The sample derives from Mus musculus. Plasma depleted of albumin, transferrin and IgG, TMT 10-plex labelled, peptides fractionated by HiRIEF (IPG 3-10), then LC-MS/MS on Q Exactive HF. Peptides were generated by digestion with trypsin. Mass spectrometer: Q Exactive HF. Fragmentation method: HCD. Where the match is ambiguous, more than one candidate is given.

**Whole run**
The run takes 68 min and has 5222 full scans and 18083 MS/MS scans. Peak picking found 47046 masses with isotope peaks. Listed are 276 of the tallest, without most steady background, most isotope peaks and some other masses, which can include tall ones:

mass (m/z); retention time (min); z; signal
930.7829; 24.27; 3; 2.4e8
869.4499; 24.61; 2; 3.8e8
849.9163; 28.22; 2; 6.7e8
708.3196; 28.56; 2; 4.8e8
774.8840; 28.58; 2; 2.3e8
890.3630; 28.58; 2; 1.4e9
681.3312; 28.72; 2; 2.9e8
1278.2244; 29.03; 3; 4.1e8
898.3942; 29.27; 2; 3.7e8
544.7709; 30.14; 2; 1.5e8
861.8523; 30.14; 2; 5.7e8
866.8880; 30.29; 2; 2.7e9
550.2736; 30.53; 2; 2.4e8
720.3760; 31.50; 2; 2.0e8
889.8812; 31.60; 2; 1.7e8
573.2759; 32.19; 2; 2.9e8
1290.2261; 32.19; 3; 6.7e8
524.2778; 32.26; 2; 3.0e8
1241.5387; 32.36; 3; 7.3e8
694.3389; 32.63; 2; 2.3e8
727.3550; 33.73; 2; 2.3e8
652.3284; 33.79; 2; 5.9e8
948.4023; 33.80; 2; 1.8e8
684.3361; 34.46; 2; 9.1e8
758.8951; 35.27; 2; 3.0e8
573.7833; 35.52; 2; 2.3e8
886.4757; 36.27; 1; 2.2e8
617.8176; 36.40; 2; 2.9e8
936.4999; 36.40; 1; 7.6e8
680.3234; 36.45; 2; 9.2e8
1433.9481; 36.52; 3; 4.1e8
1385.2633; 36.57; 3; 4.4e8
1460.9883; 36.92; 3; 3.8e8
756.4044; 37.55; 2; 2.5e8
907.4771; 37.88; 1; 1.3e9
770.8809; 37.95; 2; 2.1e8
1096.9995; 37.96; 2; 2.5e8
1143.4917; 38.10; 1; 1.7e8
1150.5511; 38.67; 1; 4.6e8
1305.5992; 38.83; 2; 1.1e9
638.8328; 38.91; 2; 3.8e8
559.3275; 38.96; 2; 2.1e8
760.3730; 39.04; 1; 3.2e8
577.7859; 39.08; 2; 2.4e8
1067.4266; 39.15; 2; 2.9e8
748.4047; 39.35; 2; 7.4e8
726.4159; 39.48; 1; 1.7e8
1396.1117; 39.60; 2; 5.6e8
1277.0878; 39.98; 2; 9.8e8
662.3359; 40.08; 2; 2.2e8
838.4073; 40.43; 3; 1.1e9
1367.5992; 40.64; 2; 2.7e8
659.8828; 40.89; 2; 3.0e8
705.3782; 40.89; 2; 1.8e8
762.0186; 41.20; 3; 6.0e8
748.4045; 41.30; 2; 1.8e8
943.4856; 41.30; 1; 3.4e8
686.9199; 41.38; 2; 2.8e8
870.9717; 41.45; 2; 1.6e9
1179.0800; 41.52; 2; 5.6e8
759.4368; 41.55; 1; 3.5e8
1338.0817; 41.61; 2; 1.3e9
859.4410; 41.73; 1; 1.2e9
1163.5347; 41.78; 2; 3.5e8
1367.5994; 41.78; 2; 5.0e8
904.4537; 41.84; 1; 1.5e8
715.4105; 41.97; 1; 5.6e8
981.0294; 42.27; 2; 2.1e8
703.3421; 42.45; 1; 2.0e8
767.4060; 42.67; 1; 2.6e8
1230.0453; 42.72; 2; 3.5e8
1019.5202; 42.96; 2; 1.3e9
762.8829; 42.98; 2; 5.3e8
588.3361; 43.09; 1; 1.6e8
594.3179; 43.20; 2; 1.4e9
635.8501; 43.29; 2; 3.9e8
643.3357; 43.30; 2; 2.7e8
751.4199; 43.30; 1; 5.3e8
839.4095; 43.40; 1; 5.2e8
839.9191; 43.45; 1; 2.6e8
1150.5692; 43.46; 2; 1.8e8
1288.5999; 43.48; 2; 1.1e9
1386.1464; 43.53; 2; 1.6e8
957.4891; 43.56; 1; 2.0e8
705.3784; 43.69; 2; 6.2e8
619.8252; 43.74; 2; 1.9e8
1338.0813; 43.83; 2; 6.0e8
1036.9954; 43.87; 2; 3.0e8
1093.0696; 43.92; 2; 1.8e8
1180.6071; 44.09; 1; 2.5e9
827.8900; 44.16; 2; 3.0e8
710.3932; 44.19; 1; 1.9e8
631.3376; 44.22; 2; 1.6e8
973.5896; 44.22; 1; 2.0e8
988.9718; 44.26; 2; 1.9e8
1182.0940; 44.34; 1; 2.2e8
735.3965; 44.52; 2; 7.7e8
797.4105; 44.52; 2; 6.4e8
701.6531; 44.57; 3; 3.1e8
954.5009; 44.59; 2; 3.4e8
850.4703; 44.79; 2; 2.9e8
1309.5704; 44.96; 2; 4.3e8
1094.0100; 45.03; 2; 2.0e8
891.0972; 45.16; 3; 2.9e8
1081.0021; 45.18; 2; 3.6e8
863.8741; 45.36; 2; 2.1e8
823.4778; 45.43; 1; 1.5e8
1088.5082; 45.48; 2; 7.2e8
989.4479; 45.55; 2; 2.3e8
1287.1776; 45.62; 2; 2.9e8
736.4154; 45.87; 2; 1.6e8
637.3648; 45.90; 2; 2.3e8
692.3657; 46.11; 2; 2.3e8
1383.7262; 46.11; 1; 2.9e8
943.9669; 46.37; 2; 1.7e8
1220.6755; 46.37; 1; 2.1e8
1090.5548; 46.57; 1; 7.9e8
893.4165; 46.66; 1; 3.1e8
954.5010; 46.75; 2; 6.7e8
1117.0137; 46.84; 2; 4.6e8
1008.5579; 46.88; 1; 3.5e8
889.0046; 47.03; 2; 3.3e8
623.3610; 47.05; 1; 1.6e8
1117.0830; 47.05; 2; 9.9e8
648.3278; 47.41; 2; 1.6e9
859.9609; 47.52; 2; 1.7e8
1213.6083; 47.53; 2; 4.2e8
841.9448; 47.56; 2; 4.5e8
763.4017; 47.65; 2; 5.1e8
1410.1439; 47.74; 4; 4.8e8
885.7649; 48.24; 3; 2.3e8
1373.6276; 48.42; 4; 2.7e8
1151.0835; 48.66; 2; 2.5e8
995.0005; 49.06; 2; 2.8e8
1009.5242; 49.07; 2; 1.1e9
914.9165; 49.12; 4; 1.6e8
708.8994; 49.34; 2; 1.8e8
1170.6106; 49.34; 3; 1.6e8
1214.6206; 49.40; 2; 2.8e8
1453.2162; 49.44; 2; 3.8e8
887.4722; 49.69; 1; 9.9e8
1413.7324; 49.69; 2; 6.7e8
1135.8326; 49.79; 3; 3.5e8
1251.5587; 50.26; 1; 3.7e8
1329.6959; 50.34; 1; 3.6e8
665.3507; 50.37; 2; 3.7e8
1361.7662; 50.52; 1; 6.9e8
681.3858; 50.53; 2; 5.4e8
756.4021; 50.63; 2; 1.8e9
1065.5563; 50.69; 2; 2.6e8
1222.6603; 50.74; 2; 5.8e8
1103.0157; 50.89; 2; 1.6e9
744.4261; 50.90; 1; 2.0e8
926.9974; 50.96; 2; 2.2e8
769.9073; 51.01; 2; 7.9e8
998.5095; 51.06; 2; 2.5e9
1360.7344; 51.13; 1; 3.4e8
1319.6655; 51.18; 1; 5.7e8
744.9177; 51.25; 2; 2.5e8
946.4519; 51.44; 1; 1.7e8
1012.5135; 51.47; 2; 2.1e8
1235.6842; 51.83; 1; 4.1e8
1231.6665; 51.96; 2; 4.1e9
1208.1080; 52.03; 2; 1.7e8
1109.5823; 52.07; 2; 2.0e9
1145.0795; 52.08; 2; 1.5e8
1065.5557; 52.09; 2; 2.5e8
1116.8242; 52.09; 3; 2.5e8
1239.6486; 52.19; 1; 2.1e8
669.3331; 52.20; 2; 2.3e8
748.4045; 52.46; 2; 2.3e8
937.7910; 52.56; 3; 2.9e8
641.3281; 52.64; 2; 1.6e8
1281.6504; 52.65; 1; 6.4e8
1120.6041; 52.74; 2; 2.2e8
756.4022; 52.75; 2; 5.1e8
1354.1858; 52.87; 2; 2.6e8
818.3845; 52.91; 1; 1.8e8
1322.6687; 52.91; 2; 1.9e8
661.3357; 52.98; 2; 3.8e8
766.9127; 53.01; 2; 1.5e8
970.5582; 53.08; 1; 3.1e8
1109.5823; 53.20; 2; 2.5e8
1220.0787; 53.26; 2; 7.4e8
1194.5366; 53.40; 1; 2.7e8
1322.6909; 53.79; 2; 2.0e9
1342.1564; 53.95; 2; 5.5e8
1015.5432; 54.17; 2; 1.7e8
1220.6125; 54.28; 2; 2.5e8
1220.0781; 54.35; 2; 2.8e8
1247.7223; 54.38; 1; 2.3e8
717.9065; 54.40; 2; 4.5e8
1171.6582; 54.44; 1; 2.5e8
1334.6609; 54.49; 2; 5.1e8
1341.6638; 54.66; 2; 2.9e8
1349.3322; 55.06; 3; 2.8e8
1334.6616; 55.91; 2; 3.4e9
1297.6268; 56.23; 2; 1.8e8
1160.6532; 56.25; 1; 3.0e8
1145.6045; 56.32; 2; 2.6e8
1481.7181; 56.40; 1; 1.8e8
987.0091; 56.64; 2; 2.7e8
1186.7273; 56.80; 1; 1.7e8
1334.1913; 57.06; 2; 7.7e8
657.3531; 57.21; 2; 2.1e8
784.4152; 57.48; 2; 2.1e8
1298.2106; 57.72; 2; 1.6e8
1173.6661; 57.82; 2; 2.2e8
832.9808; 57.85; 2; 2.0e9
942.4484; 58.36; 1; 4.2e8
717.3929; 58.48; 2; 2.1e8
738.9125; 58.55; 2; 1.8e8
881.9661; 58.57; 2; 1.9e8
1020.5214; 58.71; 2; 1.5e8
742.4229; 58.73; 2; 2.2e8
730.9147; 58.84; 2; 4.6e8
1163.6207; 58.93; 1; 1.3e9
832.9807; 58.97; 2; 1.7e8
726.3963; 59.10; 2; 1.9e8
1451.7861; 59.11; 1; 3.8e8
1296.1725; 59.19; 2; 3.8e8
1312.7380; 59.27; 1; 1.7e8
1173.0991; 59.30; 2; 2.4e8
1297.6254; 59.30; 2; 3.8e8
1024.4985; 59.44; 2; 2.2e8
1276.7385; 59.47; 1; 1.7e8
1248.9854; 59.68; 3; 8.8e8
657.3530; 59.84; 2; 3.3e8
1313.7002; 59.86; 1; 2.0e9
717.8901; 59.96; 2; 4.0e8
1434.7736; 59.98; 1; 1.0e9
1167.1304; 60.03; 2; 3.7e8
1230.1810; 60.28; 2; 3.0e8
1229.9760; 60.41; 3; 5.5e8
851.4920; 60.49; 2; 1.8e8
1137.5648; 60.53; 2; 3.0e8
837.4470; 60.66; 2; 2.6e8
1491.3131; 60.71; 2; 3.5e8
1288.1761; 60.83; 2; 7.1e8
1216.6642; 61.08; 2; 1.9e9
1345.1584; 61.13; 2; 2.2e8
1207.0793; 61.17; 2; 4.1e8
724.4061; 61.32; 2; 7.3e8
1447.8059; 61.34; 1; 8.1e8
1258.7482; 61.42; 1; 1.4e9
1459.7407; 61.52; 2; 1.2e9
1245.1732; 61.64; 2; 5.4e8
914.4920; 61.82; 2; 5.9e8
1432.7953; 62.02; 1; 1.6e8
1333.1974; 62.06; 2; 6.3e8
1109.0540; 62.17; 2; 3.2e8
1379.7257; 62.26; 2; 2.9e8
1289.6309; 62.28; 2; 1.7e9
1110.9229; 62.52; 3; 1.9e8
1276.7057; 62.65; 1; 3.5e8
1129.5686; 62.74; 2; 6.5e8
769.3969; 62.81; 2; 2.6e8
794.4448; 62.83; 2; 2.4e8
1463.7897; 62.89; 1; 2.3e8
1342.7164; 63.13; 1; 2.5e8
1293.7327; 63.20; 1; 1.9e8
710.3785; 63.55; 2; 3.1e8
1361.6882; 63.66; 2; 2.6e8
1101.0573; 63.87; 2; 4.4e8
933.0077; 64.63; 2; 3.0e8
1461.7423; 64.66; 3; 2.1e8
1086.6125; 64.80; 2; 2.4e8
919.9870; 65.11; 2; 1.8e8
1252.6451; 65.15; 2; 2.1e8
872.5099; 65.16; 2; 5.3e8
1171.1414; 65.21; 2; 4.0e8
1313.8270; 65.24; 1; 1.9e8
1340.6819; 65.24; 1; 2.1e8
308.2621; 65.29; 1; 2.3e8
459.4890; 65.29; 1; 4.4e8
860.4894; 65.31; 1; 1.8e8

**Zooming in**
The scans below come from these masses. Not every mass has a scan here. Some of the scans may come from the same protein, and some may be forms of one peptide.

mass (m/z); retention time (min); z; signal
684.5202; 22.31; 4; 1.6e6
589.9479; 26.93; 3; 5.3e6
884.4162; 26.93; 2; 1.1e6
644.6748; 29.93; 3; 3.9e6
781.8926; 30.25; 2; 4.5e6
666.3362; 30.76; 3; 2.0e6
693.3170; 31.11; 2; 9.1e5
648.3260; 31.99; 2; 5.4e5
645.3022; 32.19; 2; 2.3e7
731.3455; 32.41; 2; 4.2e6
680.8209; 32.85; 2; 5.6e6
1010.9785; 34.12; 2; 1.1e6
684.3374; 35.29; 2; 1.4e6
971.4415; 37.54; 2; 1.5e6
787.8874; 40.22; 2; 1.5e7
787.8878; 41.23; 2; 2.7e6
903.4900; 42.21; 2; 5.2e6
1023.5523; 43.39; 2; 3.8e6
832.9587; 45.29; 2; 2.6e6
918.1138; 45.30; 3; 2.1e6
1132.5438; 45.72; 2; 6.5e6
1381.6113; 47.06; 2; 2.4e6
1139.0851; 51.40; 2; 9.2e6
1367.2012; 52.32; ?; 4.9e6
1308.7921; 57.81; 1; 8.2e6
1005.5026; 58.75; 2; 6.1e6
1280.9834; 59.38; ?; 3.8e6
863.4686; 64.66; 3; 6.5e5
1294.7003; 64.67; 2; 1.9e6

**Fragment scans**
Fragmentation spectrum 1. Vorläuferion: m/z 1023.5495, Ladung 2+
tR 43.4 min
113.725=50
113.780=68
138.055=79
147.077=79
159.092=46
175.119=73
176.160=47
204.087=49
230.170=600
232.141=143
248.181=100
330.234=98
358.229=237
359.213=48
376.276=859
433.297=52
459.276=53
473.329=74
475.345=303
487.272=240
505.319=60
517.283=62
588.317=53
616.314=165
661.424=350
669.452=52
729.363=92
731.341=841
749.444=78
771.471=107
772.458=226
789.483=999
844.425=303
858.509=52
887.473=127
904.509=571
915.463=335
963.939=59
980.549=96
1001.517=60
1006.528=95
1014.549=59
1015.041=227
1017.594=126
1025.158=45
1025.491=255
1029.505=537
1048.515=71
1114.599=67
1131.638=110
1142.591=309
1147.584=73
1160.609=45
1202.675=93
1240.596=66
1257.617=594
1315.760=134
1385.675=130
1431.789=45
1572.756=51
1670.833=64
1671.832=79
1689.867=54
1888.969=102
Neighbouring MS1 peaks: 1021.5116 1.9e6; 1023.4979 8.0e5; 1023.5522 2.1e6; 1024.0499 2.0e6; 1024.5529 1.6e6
Sequence: [+229.1629]-QEEDLANIN[+0.9840]QWVK[+229.1629], confident, 99%
From: Alpha-2-antiplasmin (Serpinf2, Q61247)
What each peak is: y4 (789.483), y1 (376.276), b4 (731.341), tag ion (230.170), b9 (1257.617), y5 (904.509), b7 (1029.505), y3 (661.424), b6 (915.463), b8 (1142.591), b5 (844.425), y2 (475.345), b2 (487.272), b1 (358.229), precursor-NH3^2 (1015.041), y4-NH3 (772.458), b3 (616.314), y9 (1315.760), b10 (1385.675), a6 (887.473), y6 (1017.594), y7 (1131.638), y4-H2O (771.471), a1 (330.234), y8 (1202.675), y12-NH3 (1671.832), a8 (1114.599), b9-NH3 (1240.596), b12 (1670.833), a7 (1001.517), precursor-H2O^2 (1014.549), a2 (459.276), a3 (588.317), W immonium (159.092)

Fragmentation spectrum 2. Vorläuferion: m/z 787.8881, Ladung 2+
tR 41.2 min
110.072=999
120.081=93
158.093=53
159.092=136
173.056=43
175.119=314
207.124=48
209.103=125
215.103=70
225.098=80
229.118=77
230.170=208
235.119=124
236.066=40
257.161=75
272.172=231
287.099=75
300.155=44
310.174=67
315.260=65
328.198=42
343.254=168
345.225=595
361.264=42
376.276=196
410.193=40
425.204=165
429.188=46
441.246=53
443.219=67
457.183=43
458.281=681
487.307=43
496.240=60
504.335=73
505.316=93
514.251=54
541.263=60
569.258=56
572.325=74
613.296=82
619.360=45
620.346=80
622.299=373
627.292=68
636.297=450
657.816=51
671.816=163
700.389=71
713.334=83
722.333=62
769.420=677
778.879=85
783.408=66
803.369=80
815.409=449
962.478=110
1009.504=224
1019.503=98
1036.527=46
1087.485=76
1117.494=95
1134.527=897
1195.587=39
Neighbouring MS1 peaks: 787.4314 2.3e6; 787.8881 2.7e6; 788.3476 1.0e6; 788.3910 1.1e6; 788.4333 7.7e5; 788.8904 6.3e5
Sequence: [+229.1629]-LDNQDFGDHATL, confident, 99%
From: Alpha-2-antiplasmin (Serpinf2, Q61247)
What each peak is: H immonium (110.072), b8 (1134.527), b2 (458.281), b9^2 (636.297), b5 (815.409), tag ion (230.170), b1 (343.254), b10^2 (671.816), internal HA (209.103), b6 (962.478), b7 (1019.503), y10 (1117.494), F immonium (120.081), precursor-H2O^2 (778.879), b11-H2O^2 (713.334), y6 (613.296), b3 (572.325), b4 (700.389), b9-H2O^2 (627.292), a1 (315.260), b11^2 (722.333), y4 (441.246), internal FGDH (457.183), internal GD (173.056)

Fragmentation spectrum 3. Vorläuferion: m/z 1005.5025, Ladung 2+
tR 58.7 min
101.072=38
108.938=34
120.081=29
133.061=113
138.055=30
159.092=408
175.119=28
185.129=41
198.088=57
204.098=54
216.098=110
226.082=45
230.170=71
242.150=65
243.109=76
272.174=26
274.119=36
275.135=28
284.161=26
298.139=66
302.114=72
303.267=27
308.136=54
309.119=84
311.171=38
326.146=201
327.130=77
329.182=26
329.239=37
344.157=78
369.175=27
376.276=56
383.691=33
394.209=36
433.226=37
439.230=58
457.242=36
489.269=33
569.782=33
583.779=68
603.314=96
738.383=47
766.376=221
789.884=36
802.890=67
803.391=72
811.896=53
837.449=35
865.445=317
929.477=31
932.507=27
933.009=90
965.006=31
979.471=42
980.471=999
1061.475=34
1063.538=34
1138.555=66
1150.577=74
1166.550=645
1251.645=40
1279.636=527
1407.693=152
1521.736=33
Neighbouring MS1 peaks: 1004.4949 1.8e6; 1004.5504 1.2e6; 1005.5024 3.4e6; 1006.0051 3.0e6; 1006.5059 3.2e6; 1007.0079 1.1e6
Sequence: [+229.1629]-VC[+57.0215]NYVDWIQNTIAAN, confident, 99%
From: Trypsin-4 (Try4, Q9R0T7)
What each peak is: b6 (980.471), b7 (1166.550), b8 (1279.636), W immonium (159.092), b5 (865.445), b4 (766.376), internal QNT-H2O (326.146), b9 (1407.693), y1 (133.061), internal NT (216.098), b3 (603.314), internal QNT (344.157), internal QN (243.109), internal DW (302.114), tag ion (230.170), a7 (1138.555), internal IQ (242.150), internal NT-H2O (198.088), y2 (204.098), a4 (738.383), internal IA (185.129), a8 (1251.645), internal NTI-H2O (311.171), Q immonium (101.072), b1 (329.239), internal DW-CO (274.119), internal IQNT (457.242), a5 (837.449), b10 (1521.736), b2 (489.269), y3 (275.135), internal NTI (329.182)

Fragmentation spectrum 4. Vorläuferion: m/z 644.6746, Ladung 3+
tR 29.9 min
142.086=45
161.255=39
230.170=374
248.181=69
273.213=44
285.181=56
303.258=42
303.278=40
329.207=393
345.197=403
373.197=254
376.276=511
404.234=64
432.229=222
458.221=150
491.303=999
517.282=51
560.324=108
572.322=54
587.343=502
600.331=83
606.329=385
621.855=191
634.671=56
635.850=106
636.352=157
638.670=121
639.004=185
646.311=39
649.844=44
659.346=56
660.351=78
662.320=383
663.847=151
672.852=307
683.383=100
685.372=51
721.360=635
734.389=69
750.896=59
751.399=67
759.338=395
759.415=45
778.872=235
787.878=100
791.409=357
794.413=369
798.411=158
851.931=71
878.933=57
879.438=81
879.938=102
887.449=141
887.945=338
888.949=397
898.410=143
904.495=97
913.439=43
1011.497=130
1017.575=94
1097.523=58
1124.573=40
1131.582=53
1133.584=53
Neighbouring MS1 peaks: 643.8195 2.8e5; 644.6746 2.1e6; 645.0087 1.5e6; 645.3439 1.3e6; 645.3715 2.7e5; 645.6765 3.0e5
Sequence: [+229.1629]-DSPDN[+0.9840]RLIGQN[+0.9840]DK[+229.1629], confident, 99%
From: Alpha-2-antiplasmin (Serpinf2, Q61247)
What each peak is: y2 (491.303), b11^2 (721.360), y1 (376.276), y8^2 (587.343), b1 (345.197), b5 (759.338), y3 (606.329), tag ion (230.170), y12^2 (794.413), y5 (791.409), b12^2 (778.872), b2 (432.229), precursor-NH3^3 (639.004), y9-H2O^2 13C (636.352), b10^2 (663.847), b6^2 (458.221), b6-NH3 (898.410), b7-NH3 (1011.497), precursor-H2O^3 (638.670), y9-H2O^2 (635.850), y6 (904.495), y7 (1017.575), y4 (734.389), y11^2 13C (751.399), a2 (404.234), y11^2 (750.896), b8-NH3 (1124.573)

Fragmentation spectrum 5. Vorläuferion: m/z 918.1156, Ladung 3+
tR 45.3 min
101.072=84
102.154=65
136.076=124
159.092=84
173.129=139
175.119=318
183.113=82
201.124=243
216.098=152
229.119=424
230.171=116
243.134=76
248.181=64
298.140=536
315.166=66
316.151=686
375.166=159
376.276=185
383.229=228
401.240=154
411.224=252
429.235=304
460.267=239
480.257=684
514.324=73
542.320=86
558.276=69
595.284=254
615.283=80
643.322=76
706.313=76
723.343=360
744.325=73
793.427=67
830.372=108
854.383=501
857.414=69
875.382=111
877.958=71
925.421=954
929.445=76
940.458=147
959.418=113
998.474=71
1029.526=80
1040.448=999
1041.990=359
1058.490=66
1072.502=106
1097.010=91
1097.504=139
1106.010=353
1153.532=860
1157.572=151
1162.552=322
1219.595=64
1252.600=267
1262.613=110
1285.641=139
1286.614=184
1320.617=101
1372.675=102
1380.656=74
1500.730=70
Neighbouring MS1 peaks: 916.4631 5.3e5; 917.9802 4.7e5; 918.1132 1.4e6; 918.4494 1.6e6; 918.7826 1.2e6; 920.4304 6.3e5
Sequence: IDSLLESDRQQSQVLDAMQDSFAR, confident, 99%
From: Clusterin (Clu, Q06890)
What each peak is: y9 (1040.448), y8 (925.421), y10 (1153.532), b3 (316.151), y4 (480.257), y7 (854.383), b2 (229.119), y6 (723.343), y19^2 (1106.010), y20^2 (1162.552), y1 (175.119), b4 (429.235), y11 (1252.600), y5 (595.284), b4-H2O (411.224), a2 (201.124), a4 (401.240), internal QS (216.098), b10 (1157.572), y16^2 (940.458), b11 (1285.641), y19-NH3^2 (1097.504), y22^2 (1262.613), b12 (1372.675), y19-H2O^2 (1097.010), b5 (542.320), Q immonium (101.072), b9 (1029.526), b11^2 (643.322), y6-NH3 (706.313), internal LE (243.134), y12 (1380.656), a5 (514.324), b13 (1500.730), internal SQV (315.166)

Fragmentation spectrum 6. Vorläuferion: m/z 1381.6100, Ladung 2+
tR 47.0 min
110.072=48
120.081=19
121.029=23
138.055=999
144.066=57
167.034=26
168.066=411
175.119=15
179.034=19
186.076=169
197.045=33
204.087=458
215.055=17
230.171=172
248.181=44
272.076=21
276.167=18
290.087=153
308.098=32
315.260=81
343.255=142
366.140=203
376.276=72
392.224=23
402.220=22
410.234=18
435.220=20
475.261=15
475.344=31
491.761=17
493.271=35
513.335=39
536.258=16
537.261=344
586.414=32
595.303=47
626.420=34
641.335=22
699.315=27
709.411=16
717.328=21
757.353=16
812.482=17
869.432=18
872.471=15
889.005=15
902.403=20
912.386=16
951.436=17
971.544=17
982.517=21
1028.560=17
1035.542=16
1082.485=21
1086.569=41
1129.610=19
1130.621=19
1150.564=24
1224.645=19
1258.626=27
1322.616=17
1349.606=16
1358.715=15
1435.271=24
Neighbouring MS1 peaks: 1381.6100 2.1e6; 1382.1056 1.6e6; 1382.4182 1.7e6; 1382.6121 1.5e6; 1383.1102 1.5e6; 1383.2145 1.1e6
Sequence: [+229.1629]-LPGM[+15.9949]EYVDGDFQC[+57.0215]HAFDSSNVE, possible, 55% or other, possible, 45%
From: Insulin-like growth factor-binding protein 5 (Igfbp5, Q07079), if the peptide is right
What each peak is: tag ion (230.171), b1 (343.255), a1 (315.260), H immonium (110.072), b8-CH4SO (1086.569), b8 (1150.564), F immonium (120.081), b10 (1322.616), b7-CH4SO (971.544), b5-CH4SO (709.411), precursor-CH4SO^2 (1349.606), b7 (1035.542), b6-CH4SO (872.471)

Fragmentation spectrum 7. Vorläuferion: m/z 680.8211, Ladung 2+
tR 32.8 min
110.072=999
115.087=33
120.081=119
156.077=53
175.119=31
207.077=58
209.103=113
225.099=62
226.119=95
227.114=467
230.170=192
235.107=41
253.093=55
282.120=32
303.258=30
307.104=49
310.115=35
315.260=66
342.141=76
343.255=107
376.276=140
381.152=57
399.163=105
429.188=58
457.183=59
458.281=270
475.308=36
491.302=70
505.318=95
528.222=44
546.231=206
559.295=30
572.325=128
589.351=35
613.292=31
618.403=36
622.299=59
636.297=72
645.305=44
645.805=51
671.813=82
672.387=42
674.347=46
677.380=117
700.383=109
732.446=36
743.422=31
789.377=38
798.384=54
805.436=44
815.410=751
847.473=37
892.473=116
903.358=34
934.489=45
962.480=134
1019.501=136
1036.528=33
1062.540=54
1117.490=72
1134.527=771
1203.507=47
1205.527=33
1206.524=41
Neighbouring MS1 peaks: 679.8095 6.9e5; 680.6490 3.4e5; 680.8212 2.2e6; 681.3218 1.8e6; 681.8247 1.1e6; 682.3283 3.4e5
Compared with scan 2, the neutral mass is about 214.13 Da lighter. Shared peaks include scan 2's b2, b3, b4, b5, b6, b7, b8 and b9^2. Moved by the same mass: that scan's y4 to 227.114 (y2 here), y6 to 399.163 (y4 here), y10 to 903.358 (y8 here).
Sequence: [+229.1629]-LDNQDFGDHA, confident, 99%
From: Alpha-2-antiplasmin (Serpinf2, Q61247)
What each peak is: H immonium (110.072), b8 (1134.527), b5 (815.410), y2 (227.114), b2 (458.281), y5 (546.231), tag ion (230.170), b7 (1019.501), b6 (962.480), b3 (572.325), F immonium (120.081), y2-H2O (209.103), b4 (700.383), b1 (343.255), y4 (399.163), precursor-H2O^2 (671.813), y3 (342.141), b9^2 (636.297), a1 (315.260), internal DH-CO (225.099), internal FGDH (457.183), y4-H2O (381.152), internal DH (253.093), b5-NH3 (798.384), a6 (934.489), y5-H2O (528.222), a4 (672.387), internal GDH (310.115), y8 (903.358)

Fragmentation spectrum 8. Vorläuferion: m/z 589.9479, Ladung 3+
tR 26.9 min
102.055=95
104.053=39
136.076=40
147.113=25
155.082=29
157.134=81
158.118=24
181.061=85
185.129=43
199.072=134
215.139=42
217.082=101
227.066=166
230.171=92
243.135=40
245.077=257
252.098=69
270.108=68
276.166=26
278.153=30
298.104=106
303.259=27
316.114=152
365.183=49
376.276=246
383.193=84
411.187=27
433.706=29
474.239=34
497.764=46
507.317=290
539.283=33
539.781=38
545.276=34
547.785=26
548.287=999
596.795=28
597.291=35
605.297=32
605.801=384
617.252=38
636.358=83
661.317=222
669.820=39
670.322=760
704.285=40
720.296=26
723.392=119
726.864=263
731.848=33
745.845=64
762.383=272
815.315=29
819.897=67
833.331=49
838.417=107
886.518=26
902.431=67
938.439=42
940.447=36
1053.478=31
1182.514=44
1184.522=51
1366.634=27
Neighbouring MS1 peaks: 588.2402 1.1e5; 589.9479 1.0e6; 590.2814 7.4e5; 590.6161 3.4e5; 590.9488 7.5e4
Sequence: EDALEDTRDSEMK[+229.1629], confident, 99%
From: Clusterin (Clu, Q06890)
What each peak is: y7^2 (548.287), y9^2 (670.322), y8^2 (605.801), y2 (507.317), y11^2 (762.383), y10^2 (726.864), b2 (245.077), y1 (376.276), y9-H2O^2 (661.317), b2-H2O (227.066), b3 (316.114), y4 (723.392), y5 (838.417), b3-H2O (298.104), a2 (217.082), a1 (102.055), tag ion (230.171), y3 (636.358), internal AL-CO (157.134), y12^2 (819.897), y6^2 (497.764), internal AL (185.129), internal LE-CO (215.139), internal LE (243.135), M immonium (104.053), y7-H2O^2 13C (539.781), y8-NH3^2 (597.291), y7-H2O^2 (539.283), y8-H2O^2 (596.795), b4-H2O (411.187)

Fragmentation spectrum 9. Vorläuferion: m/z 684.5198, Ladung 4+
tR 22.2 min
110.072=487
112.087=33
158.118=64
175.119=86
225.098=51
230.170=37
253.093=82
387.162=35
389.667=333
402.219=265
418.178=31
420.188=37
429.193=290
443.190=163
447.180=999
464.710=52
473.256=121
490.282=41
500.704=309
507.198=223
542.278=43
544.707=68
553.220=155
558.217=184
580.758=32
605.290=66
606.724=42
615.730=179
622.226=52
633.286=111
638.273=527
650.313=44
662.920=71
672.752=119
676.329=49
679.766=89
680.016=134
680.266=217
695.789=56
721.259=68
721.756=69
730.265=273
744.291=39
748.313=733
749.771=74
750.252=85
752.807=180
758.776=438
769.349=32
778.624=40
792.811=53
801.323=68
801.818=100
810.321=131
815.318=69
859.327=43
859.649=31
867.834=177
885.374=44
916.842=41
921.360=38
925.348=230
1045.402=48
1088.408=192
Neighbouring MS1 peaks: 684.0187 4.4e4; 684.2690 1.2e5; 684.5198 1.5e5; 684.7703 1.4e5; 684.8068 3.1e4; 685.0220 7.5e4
Sequence: no reliable match

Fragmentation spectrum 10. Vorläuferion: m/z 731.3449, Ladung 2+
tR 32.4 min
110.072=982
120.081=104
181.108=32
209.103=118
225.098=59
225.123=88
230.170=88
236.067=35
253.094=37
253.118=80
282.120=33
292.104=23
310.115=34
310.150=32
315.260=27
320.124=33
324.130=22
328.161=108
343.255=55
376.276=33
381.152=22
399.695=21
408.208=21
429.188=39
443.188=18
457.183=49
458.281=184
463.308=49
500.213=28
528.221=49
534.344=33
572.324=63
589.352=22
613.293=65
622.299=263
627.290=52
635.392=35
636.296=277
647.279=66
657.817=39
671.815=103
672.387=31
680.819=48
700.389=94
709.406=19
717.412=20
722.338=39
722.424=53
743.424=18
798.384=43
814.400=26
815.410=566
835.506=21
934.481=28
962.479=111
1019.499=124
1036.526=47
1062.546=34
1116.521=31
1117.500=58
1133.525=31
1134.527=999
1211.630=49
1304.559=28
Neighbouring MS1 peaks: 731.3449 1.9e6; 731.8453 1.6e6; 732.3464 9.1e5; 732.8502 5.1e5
Compared with scan 7, the neutral mass is about 101.05 Da heavier. The peaks in common include scan 7's b2, b3, b4, b5, b6, b7, b8 and b9^2. Moved by the same mass: scan 7's y2 to 328.161 (y3 here), y3 to 443.188 (y4 here), y4 to 500.213 (y5 here), y5 to 647.279 (y6 here).
Sequence: [+229.1629]-LDNQDFGDHAT, confident, 99%
From: Alpha-2-antiplasmin (Serpinf2, Q61247)
What each peak is: b8 (1134.527), H immonium (110.072), b5 (815.410), b9^2 (636.296), b2 (458.281), b7 (1019.499), internal HA (209.103), b6 (962.479), y3 (328.161), F immonium (120.081), b10^2 (671.815), b4 (700.389), tag ion (230.170), y6 (647.279), b3 (572.324), internal DH-CO (225.098), b8-NH3 (1117.500), b1 (343.255), b9-H2O^2 (627.290), internal FGDH (457.183), b5-NH3 (798.384), precursor-H2O^2 (722.338), internal DH (253.094), internal GDH (310.115), internal DFG (320.124), y3-H2O (310.150), internal HA-CO (181.108), a4 (672.387), b8-H2O (1116.521), a6 (934.481), y5 (500.213), a1 (315.260), internal GDHA (381.152), internal DHA (324.130), y4 (443.188)

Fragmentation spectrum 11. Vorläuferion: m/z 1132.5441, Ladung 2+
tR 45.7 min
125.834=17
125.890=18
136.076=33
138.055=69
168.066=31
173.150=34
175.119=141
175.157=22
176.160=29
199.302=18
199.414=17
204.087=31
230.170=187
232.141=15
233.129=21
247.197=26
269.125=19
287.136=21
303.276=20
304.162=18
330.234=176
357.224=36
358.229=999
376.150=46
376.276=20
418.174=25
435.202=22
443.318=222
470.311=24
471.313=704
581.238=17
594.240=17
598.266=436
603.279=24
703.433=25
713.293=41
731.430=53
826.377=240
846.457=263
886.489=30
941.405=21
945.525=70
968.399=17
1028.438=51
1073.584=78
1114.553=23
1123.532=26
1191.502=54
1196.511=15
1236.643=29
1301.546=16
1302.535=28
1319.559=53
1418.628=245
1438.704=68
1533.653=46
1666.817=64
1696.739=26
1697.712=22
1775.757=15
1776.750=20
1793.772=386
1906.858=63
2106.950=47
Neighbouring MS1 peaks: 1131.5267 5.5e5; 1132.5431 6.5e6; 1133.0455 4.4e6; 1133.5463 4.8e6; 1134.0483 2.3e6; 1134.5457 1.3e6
Sequence: [+229.1629]-QIPYDVQYSDIDYMER, confident, 99%
From: Sucrase-isomaltase, intestinal (Mgam, A0A571BF69)
What each peak is: b1 (358.229), b2 (471.313), y4 (598.266), y14 (1793.772), b5 (846.457), y11 (1418.628), y6 (826.377), a2 (443.318), tag ion (230.170), a1 (330.234), y1 (175.119), b7 (1073.584), b6 (945.525), b10 (1438.704), b12 (1666.817), y15 (1906.858), y9 (1191.502), y10 (1319.559), b4 (731.430), y8 (1028.438), y12 (1533.653), internal PYD (376.150), y5 (713.293), Y immonium (136.076), b8 (1236.643), y10-NH3 (1302.535), precursor-H2O^2 (1123.532), y3-NH3 (418.174), a4 (703.433), internal PYDVQ (603.279), y3 (435.202), y2-NH3 (287.136), y7 (941.405), y14-NH3 (1776.750), y2 (304.162), y4-NH3 (581.238), y10-H2O (1301.546), y14-H2O (1775.757)

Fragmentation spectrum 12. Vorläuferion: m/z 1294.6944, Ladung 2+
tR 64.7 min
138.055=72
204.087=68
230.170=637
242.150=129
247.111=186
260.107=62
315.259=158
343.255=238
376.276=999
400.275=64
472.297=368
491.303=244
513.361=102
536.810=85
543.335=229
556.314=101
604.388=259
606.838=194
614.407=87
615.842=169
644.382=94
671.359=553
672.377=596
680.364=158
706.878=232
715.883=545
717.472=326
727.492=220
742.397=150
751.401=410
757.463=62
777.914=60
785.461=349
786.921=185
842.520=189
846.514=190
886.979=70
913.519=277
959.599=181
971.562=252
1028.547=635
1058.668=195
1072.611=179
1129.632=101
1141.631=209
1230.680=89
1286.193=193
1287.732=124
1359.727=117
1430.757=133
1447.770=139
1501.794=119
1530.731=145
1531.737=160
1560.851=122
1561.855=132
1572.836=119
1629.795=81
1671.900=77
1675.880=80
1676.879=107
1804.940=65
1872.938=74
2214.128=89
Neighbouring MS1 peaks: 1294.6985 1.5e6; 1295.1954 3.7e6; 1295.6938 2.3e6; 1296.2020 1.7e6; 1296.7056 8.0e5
Sequence: [+229.1629]-IEAELQDIC[+57.0215]NDVLELLDK[+229.1629], probable, 90%
From: 14-3-3 protein beta/alpha (Ywhab, Q9CQV8)
What each peak is: y1 (376.276), tag ion (230.170), b7 (1028.547), b4 (672.377), b2 (472.297), b5 (785.461), y4 (717.472), b6 (913.519), y3 (604.388), y2 (491.303), b1 (343.255), b3 (543.335), b8 (1141.631), y7 (1058.668), precursor-NH3^2 (1286.193), y5 (846.514), y6 (959.599), b11 13C (1531.737), a1 (315.259), b11 (1530.731), y10 (1447.770), y11 13C (1561.855), internal LQ (242.150), y9 (1287.732), y11 (1560.851), y12 13C (1676.879), a4 (644.382), b12 (1629.795), y12 (1675.880), a5 (757.463)

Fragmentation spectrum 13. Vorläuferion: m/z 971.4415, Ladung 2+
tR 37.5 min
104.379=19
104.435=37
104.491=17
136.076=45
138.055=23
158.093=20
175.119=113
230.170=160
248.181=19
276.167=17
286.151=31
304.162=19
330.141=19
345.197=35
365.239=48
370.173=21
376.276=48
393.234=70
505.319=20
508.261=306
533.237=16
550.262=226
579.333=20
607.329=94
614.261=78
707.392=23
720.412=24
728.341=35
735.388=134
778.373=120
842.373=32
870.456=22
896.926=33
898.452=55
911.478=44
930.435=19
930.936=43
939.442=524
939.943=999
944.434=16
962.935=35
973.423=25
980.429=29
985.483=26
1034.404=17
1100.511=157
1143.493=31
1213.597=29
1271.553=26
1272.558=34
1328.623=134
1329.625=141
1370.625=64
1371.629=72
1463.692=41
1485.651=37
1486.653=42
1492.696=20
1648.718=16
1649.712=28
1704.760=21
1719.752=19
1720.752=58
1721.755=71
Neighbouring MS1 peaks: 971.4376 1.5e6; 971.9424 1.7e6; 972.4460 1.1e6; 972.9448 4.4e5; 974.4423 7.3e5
Sequence: [+229.1629]-YDVQYSDIDYM[+15.9949]ER, confident, 99%
From: Sucrase-isomaltase, intestinal (Mgam, A0A571BF69)
What each peak is: precursor-CH4SO^2 13C (939.943), precursor-CH4SO^2 (939.442), b2 (508.261), y4-CH4SO (550.262), tag ion (230.170), b7 (1100.511), b9 13C (1329.625), b4 (735.388), b9 (1328.623), y6-CH4SO (778.373), y1 (175.119), b3 (607.329), y4 (614.261), y11-CH4SO 13C (1371.629), b1 (393.234), y11-CH4SO (1370.625), b5 (898.452), a1 (365.239), Y immonium (136.076), y12-CH4SO 13C (1486.653), y12-CH4SO (1485.651), precursor-NH3^2 (962.935), y10-CH4SO 13C (1272.558), y6 (842.373), y9-CH4SO (1143.493), y2-H2O (286.151), b8 (1213.597), y8-CH4SO (980.429), y10-CH4SO (1271.553), b6 (985.483), a4 (707.392), a5 (870.456), y1-NH3 (158.093), a3 (579.333), y2 (304.162)

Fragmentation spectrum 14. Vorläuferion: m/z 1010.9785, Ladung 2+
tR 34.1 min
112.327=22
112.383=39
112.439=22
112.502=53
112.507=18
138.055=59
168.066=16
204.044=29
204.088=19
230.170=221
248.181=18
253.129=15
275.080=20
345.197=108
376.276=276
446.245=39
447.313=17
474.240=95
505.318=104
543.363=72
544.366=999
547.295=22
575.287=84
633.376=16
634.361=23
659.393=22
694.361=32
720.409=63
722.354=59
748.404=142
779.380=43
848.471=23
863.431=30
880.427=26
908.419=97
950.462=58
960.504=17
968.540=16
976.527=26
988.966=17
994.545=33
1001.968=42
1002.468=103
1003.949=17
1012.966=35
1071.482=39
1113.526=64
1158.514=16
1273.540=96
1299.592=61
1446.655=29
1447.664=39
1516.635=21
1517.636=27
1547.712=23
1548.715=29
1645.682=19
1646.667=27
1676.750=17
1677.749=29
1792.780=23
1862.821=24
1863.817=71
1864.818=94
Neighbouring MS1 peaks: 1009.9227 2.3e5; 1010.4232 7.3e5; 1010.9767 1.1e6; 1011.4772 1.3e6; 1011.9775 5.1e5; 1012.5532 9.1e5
Sequence: [+229.1629]-DETFGEYSDNEEK[+229.1629], confident, 99%
From: Neural cell adhesion molecule L1 (L1cam, A2AFG8)
What each peak is: y1 (376.276), tag ion (230.170), y4 (748.404), b1 (345.197), y2 (505.318), precursor-NH3^2 (1002.468), b6 (908.419), b9 (1273.540), b2 (474.240), b3 (575.287), y7 (1113.526), y9 (1299.592), b4 (722.354), y6 (950.462), b5 (779.380), precursor-H2O^2 (1001.968), a2 (446.245), b7 (1071.482), y10 13C (1447.664), a4 (694.361), y5 (863.431), y10 (1446.655), y12 13C (1677.749), y11 13C (1548.715), b11 13C (1517.636), a6 (880.427), y3 (634.361), y11 (1547.712), a3 (547.295), b11 (1516.635), b12 (1645.682), y12 (1676.750), b8 (1158.514)

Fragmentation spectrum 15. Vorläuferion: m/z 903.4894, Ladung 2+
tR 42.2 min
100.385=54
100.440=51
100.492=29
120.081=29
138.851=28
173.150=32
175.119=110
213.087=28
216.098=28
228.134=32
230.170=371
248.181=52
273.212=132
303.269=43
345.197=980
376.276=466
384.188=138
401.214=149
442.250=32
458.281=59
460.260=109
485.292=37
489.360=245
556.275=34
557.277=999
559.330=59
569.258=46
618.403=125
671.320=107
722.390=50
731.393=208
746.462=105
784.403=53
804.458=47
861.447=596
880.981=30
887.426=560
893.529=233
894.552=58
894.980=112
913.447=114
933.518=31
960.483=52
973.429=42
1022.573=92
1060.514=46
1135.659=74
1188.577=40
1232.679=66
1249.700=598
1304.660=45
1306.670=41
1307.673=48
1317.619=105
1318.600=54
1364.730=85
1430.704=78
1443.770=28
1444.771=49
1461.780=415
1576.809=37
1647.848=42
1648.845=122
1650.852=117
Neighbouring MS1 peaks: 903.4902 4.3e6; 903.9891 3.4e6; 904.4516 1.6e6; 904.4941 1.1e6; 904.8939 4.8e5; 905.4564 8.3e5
Sequence: [+229.1629]-DPN[+0.9840]NLEFQEIK[+229.1629], confident, 99%
From: Sucrase-isomaltase, intestinal (Mgam, A0A571BF69)
What each peak is: b3 (557.277), b1 (345.197), y8 (1249.700), y1 (376.276), y10 (1461.780), tag ion (230.170), y2 (489.360), y5 (893.529), y10^2 (731.393), y3 (618.403), b6 (913.447), precursor-NH3^2 (894.980), b4 (671.320), y4 (746.462), b9 (1317.619), y6 (1022.573), y9 (1364.730), b10 (1430.704), y7 (1135.659), y8-NH3 (1232.679), y7-H2O^2 (559.330), b5 (784.403), y10-H2O^2 (722.390), y10-H2O 13C (1444.771), internal PN[+0.9840]NLE (569.258), b7 (1060.514), b8 (1188.577), b2 (442.250), internal NL (228.134), F immonium (120.081), y10-H2O (1443.770), internal PN[+0.9840] (213.087)

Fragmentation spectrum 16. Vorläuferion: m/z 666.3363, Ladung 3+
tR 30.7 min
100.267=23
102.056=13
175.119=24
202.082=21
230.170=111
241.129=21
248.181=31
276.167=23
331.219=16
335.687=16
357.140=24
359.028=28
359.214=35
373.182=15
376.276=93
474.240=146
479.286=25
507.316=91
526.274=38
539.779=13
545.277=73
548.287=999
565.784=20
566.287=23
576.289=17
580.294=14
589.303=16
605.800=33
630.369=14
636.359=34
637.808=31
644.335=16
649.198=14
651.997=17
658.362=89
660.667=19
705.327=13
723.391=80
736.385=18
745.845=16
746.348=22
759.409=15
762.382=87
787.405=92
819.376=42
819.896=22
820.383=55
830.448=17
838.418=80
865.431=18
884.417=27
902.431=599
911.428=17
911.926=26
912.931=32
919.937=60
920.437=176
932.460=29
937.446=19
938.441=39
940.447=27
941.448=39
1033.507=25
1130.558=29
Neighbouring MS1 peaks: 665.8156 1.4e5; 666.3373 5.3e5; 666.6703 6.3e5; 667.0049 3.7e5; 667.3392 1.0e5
Relative to scan 8, the neutral mass is about 229.17 Da heavier. Recurring here: that scan's y2, y3, y4, y5, y7^2, y8^2, y11^2 and y12^2. Moved by the same mass: that scan's b2 to 474.240, b3 to 545.277.
Sequence: [+229.1629]-EDALEDTRDSEMK[+229.1629], confident, 99%
From: Clusterin (Clu, Q06890)
What each peak is: y7^2 (548.287), b6 (902.431), b2 (474.240), tag ion (230.170), y1 (376.276), b5 (787.405), y2 (507.316), b4 (658.362), y11^2 (762.382), y4 (723.391), y5 (838.418), b3 (545.277), b1 (359.214), y3 (636.359), y8^2 (605.800), b9^2 (637.808), b6-H2O (884.417), y12^2 (819.896), b11^2 13C (746.348), a1 (331.219), b11^2 (745.845), internal DTR (373.182), a5 (759.409), b8^2 (580.294), a4 (630.369), y7-NH3^2 (539.779), E immonium (102.056)

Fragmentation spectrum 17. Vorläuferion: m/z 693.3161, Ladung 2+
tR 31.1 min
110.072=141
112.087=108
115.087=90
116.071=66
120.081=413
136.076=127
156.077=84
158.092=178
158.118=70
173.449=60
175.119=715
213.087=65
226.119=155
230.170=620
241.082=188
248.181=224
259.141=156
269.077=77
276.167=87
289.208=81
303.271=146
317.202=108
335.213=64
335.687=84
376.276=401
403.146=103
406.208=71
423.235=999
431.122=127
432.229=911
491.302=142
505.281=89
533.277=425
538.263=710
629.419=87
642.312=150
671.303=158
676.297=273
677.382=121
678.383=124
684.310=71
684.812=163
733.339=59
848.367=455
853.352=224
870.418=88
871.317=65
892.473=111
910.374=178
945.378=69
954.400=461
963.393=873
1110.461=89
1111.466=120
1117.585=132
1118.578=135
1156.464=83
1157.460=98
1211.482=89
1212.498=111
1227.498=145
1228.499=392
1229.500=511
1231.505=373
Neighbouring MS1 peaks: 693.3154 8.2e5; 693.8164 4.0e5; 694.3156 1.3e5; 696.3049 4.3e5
Sequence: [+229.1629]-SDTPCDDFTR, confident, 99%
From: Progranulin (Grn, P28798)
What each peak is: y3 (423.235), b2 (432.229), b7 (963.393), y1 (175.119), y4 (538.263), tag ion (230.170), y8 (954.400), b6 (848.367), b3 (533.277), F immonium (120.081), y7 (853.352), y1-NH3 (158.092), y2-NH3 (259.141), internal PCDD (431.122), b8 13C (1111.466), R-NH3 immonium (112.087), b1 (317.202), a3 (505.281), b8 (1110.461), y2 (276.167), a1 (289.208), precursor-H2O^2 (684.310), y3-NH3 (406.208), b7-H2O (945.378), b5 (733.339)

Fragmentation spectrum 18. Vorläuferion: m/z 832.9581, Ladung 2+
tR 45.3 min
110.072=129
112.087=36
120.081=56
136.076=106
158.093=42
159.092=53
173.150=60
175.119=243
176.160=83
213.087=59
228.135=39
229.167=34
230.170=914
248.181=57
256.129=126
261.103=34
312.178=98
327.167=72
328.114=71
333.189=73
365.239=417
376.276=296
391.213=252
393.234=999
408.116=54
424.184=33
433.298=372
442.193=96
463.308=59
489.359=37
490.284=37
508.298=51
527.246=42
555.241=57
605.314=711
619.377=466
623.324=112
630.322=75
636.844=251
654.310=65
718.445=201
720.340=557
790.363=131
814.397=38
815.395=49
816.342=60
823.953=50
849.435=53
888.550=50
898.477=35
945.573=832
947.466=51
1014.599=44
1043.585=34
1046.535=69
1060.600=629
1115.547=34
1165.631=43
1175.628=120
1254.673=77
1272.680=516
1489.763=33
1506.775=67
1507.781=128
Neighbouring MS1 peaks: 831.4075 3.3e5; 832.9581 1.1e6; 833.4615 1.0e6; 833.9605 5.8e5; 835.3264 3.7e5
Sequence: [+229.1629]-YPN[+0.9840]N[+0.9840]GGIVWGK[+229.1629], confident, 99%
From: Sucrase-isomaltase, intestinal (Mgam, A0A571BF69)
What each peak is: b1 (393.234), tag ion (230.170), y7 (945.573), b3 (605.314), y8 (1060.600), b4 (720.340), y10 (1272.680), y3 (619.377), a1 (365.239), y2 (433.298), y1 (376.276), y10^2 (636.844), y4 (718.445), y9 (1175.628), Y immonium (136.076), internal PN[+0.9840]N[+0.9840] (328.114), b8 (1046.535), internal PN[+0.9840] (213.087), internal PN[+0.9840]N[+0.9840]GGI (555.241), W immonium (159.092), b7 (947.466), y6 (888.550), precursor-H2O^2 (823.953), internal GGI (228.135), b2 (490.284)

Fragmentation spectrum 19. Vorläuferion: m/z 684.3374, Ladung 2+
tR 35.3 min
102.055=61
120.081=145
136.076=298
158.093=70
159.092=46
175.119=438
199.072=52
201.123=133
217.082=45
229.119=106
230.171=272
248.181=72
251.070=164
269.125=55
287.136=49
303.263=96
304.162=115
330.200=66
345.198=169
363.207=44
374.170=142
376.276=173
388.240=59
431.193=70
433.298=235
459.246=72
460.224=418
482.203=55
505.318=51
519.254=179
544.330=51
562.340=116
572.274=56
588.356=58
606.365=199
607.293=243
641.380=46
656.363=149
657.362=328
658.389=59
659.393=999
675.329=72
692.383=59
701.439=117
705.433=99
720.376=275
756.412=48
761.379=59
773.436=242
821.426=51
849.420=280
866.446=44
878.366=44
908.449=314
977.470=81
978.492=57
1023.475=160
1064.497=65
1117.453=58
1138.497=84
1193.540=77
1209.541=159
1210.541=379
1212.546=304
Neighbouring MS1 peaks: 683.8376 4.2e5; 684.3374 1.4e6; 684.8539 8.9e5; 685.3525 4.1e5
Sequence: [+229.1629]-DDFLEQSER, confident, 99%
From: Alpha-2-antiplasmin (Serpinf2, Q61247)
What each peak is: y1 (175.119), b2 (460.224), y7 (908.449), b5 (849.420), b4 (720.376), tag ion (230.171), b3 (607.293), y4 (519.254), b1 (345.198), y8 (1023.475), F immonium (120.081), y3-NH3 (374.170), y2 (304.162), b6 (977.470), precursor-H2O^2 (675.329), y1-NH3 (158.093), E immonium (102.055), y6 (761.379), a4 (692.383), a5 (821.426), y2-NH3 (287.136)

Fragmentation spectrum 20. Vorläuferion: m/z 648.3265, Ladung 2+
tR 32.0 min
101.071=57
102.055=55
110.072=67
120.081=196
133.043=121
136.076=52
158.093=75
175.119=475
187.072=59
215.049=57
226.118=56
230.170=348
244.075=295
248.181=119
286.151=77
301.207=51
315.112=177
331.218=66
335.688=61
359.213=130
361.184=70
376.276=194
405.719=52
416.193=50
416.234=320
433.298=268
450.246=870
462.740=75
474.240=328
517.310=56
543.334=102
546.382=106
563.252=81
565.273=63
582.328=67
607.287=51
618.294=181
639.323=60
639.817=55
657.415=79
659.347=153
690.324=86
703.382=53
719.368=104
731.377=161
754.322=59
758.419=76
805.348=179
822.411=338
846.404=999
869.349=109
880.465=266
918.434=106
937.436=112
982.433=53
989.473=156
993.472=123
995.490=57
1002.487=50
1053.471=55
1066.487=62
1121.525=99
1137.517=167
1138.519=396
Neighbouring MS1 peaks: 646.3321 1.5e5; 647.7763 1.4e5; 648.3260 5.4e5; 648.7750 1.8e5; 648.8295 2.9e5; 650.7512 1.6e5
Sequence: [+229.1629]-EDGSLDFQR, confident, 99%
From: Angiopoietin-1 (Angpt1, O08538)
What each peak is: b6 (846.404), y3 (450.246), y1 (175.119), tag ion (230.170), y7 (822.411), b2 (474.240), F immonium (120.081), b4 (618.294), b5 (731.377), b1 (359.213), b7 (993.472), y8 (937.436), b8 (1121.525), y2-NH3 (286.151), y1-NH3 (158.093), a1 (331.218), y4 (565.273), precursor-H2O^2 (639.323), Q immonium (101.071), precursor-NH3^2 (639.817), E immonium (102.055), a5 (703.382)

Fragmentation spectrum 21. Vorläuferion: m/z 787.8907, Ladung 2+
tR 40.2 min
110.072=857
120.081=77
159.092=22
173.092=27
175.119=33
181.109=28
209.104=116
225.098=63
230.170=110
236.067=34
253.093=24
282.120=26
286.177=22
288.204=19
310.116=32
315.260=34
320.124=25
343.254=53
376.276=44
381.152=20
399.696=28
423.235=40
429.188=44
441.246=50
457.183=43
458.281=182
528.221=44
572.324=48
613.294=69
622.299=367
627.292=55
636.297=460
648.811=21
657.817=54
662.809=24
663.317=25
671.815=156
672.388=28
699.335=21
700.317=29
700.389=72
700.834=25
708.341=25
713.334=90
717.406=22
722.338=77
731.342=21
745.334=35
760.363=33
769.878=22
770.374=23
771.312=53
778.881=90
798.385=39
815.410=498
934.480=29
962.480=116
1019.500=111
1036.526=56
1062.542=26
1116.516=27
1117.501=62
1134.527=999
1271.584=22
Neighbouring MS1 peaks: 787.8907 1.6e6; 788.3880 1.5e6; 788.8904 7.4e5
The same precursor as scan 2. The peaks in common include scan 2's b7, b8, b9^2, b10^2, b11^2, y4, y6 and y10.
Sequence: [+229.1629]-LDNQDFGDHATL, confident, 99%
From: Alpha-2-antiplasmin (Serpinf2, Q61247)
What each peak is: b8 (1134.527), H immonium (110.072), b5 (815.410), b9^2 (636.297), b2 (458.281), b10^2 (671.815), internal HA (209.104), b6 (962.480), b7 (1019.500), tag ion (230.170), b11-H2O^2 (713.334), precursor-H2O^2 (778.881), F immonium (120.081), b11^2 (722.338), b4 (700.389), y6 (613.294), internal DH-CO (225.098), y10 (1117.501), b9-H2O^2 (627.292), b1 (343.254), y4 (441.246), b3 (572.324), y8-H2O^2 (429.188), internal FGDH (457.183), y4-H2O (423.235), b5-NH3 (798.385), a1 (315.260), y7 (760.363), internal GDH (310.116), a6 (934.480), a4 (672.388), internal HA-CO (181.109), b8-H2O (1116.516), internal AT (173.092), internal DFG (320.124), b10-H2O^2 (662.809), internal DH (253.093), b9 (1271.584), y3-H2O (286.177), internal GDHA (381.152)

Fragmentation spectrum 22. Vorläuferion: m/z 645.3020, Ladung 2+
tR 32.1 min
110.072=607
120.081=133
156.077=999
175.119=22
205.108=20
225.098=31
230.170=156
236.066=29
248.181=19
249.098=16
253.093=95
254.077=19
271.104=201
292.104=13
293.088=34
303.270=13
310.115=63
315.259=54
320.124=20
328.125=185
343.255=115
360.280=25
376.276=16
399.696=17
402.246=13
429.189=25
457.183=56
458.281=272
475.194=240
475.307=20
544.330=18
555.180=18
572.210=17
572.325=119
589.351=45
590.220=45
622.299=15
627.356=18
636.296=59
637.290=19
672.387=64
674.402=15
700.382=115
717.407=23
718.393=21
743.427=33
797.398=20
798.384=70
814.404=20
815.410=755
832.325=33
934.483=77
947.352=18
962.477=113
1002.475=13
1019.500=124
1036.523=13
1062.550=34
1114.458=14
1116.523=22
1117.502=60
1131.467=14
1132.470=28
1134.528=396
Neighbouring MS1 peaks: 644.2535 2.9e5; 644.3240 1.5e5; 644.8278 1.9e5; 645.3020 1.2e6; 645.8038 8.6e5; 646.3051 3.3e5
Relative to scan 7, the neutral mass is about 71.04 Da lighter. The peaks in common include that scan's b1, b2, b3, b4, b5, b6, b7 and b8. Shifted by that mass: scan 7's y2 to 156.077 (y1 here), y3 to 271.104 (y2 here), y4 to 328.125 (y3 here), y5 to 475.194 (y4 here), y8 to 832.325 (y7 here).
Sequence: [+229.1629]-LDNQDFGDH, confident, 99%
From: Alpha-2-antiplasmin (Serpinf2, Q61247)
What each peak is: y1 (156.077), b5 (815.410), H immonium (110.072), b8 (1134.528), b2 (458.281), y4 (475.194), y2 (271.104), y3 (328.125), tag ion (230.170), F immonium (120.081), b7 (1019.500), b3 (572.325), b4 (700.382), b1 (343.255), b6 (962.477), y2-H2O (253.093), a6 (934.483), b5-NH3 (798.384), a4 (672.387), y3-H2O (310.115), b8-NH3 (1117.502), precursor-H2O^2 (636.296), y4-H2O (457.183), a1 (315.259), y5 (590.220), y7 (832.325), b8-H2O (1116.523), internal DFG (320.124), b5-H2O (797.398), y8 (947.352), a3 (544.330), y5-H2O (572.210), b7-NH3 (1002.475)

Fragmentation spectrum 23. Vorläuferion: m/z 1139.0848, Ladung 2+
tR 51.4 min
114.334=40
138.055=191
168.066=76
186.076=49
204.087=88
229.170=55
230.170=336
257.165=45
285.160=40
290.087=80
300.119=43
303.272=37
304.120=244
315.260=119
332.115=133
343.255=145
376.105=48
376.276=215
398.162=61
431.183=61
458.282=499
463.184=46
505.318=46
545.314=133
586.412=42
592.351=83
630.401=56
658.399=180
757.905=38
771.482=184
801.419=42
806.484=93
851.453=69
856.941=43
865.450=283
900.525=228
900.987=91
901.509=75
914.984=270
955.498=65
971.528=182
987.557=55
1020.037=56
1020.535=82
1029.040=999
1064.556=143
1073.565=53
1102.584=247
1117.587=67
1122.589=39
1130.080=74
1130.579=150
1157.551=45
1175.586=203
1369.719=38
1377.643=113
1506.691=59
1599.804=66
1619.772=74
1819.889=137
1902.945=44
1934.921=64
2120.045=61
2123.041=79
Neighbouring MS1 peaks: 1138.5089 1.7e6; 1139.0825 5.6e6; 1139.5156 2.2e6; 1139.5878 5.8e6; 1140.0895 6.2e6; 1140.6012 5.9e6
Sequence: [+229.1629]-IDSLLESDRQQSQVLDAM, confident, 99%
From: Clusterin (Clu, Q06890)
What each peak is: b16^2 (1029.040), b2 (458.282), tag ion (230.170), b13^2 (865.450), b14^2 (914.984), b8 (1102.584), b6 (900.525), y10 (1175.586), b5 (771.482), b15^2 (971.528), b4 (658.399), precursor-NH3^2 (1130.579), b1 (343.255), b17^2 (1064.556), y16 (1819.889), b3 (545.314), a1 (315.260), y12 (1377.643), b16-NH3^2 (1020.535), precursor-H2O^2 (1130.080), y14 (1619.772), y17 (1934.921), y13 (1506.691), a4 (630.401), b16-H2O^2 (1020.037), b7 (987.557), b13-NH3^2 (856.941), b12^2 (801.419), b11^2 (757.905), b10-NH3 (1369.719)

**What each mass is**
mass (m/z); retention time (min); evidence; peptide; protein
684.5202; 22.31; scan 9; no label; -
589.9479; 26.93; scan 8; EDALEDTRDSEMK[+229.1629]; Clu
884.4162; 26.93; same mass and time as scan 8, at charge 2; EDALEDTRDSEMK[+229.1629]; Clu
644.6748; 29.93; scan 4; [+229.1629]-DSPDN[+0.9840]RLIGQN[+0.9840]DK[+229.1629]; Serpinf2
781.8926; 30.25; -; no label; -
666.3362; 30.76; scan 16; [+229.1629]-EDALEDTRDSEMK[+229.1629]; Clu
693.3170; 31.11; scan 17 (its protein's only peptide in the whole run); [+229.1629]-SDTPCDDFTR; Grn (rests on one peptide)
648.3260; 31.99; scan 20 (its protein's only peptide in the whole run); [+229.1629]-EDGSLDFQR; Angpt1 (rests on one peptide)
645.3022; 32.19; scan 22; [+229.1629]-LDNQDFGDH; Serpinf2
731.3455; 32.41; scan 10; [+229.1629]-LDNQDFGDHAT; Serpinf2
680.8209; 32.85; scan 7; [+229.1629]-LDNQDFGDHA; Serpinf2
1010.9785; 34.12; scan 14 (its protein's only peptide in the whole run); [+229.1629]-DETFGEYSDNEEK[+229.1629]; L1cam (rests on one peptide)
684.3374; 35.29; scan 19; [+229.1629]-DDFLEQSER; Serpinf2
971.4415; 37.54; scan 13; [+229.1629]-YDVQYSDIDYM[+15.9949]ER; Mgam
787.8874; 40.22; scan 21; [+229.1629]-LDNQDFGDHATL; Serpinf2
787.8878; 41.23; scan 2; [+229.1629]-LDNQDFGDHATL; Serpinf2
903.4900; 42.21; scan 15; [+229.1629]-DPN[+0.9840]NLEFQEIK[+229.1629]; Mgam
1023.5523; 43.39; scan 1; [+229.1629]-QEEDLANIN[+0.9840]QWVK[+229.1629]; Serpinf2
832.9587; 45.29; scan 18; [+229.1629]-YPN[+0.9840]N[+0.9840]GGIVWGK[+229.1629]; Mgam
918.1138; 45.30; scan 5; IDSLLESDRQQSQVLDAMQDSFAR; Clu
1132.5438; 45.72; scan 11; [+229.1629]-QIPYDVQYSDIDYMER; Mgam
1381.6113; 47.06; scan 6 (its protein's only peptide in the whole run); [+229.1629]-LPGM[+15.9949]EYVDGDFQC[+57.0215]HAFDSSNVE (uncertain); Igfbp5, if the peptide is right (rests on one peptide)
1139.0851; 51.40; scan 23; [+229.1629]-IDSLLESDRQQSQVLDAM; Clu
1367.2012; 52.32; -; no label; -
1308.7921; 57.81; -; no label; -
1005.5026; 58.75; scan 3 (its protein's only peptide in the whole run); [+229.1629]-VC[+57.0215]NYVDWIQNTIAAN; Try4 (rests on one peptide)
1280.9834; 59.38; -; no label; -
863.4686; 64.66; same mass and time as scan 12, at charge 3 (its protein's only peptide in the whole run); [+229.1629]-IEAELQDIC[+57.0215]NDVLELLDK[+229.1629]; Ywhab (rests on one peptide)
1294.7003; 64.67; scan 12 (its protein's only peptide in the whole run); [+229.1629]-IEAELQDIC[+57.0215]NDVLELLDK[+229.1629]; Ywhab (rests on one peptide)

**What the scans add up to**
- Scans 1, 2, 4, 7, 10, 19, 21 and 22: 7 peptides of Alpha-2-antiplasmin (Serpinf2, Q61247). These scans cover residues 52-63, 176-184, 197-209 and 449-461 of its 491 residues.
- Scans 5, 8, 16 and 23: 3 peptides of Clusterin (Clu, Q06890). These scans cover residues 81-93 and 158-181 of its 448 residues.
- Scans 11, 13, 15 and 18: 4 peptides of Sucrase-isomaltase, intestinal (Mgam, A0A571BF69). These scans cover residues 867-877, 1244-1259 and 1317-1327 of its 3616 residues.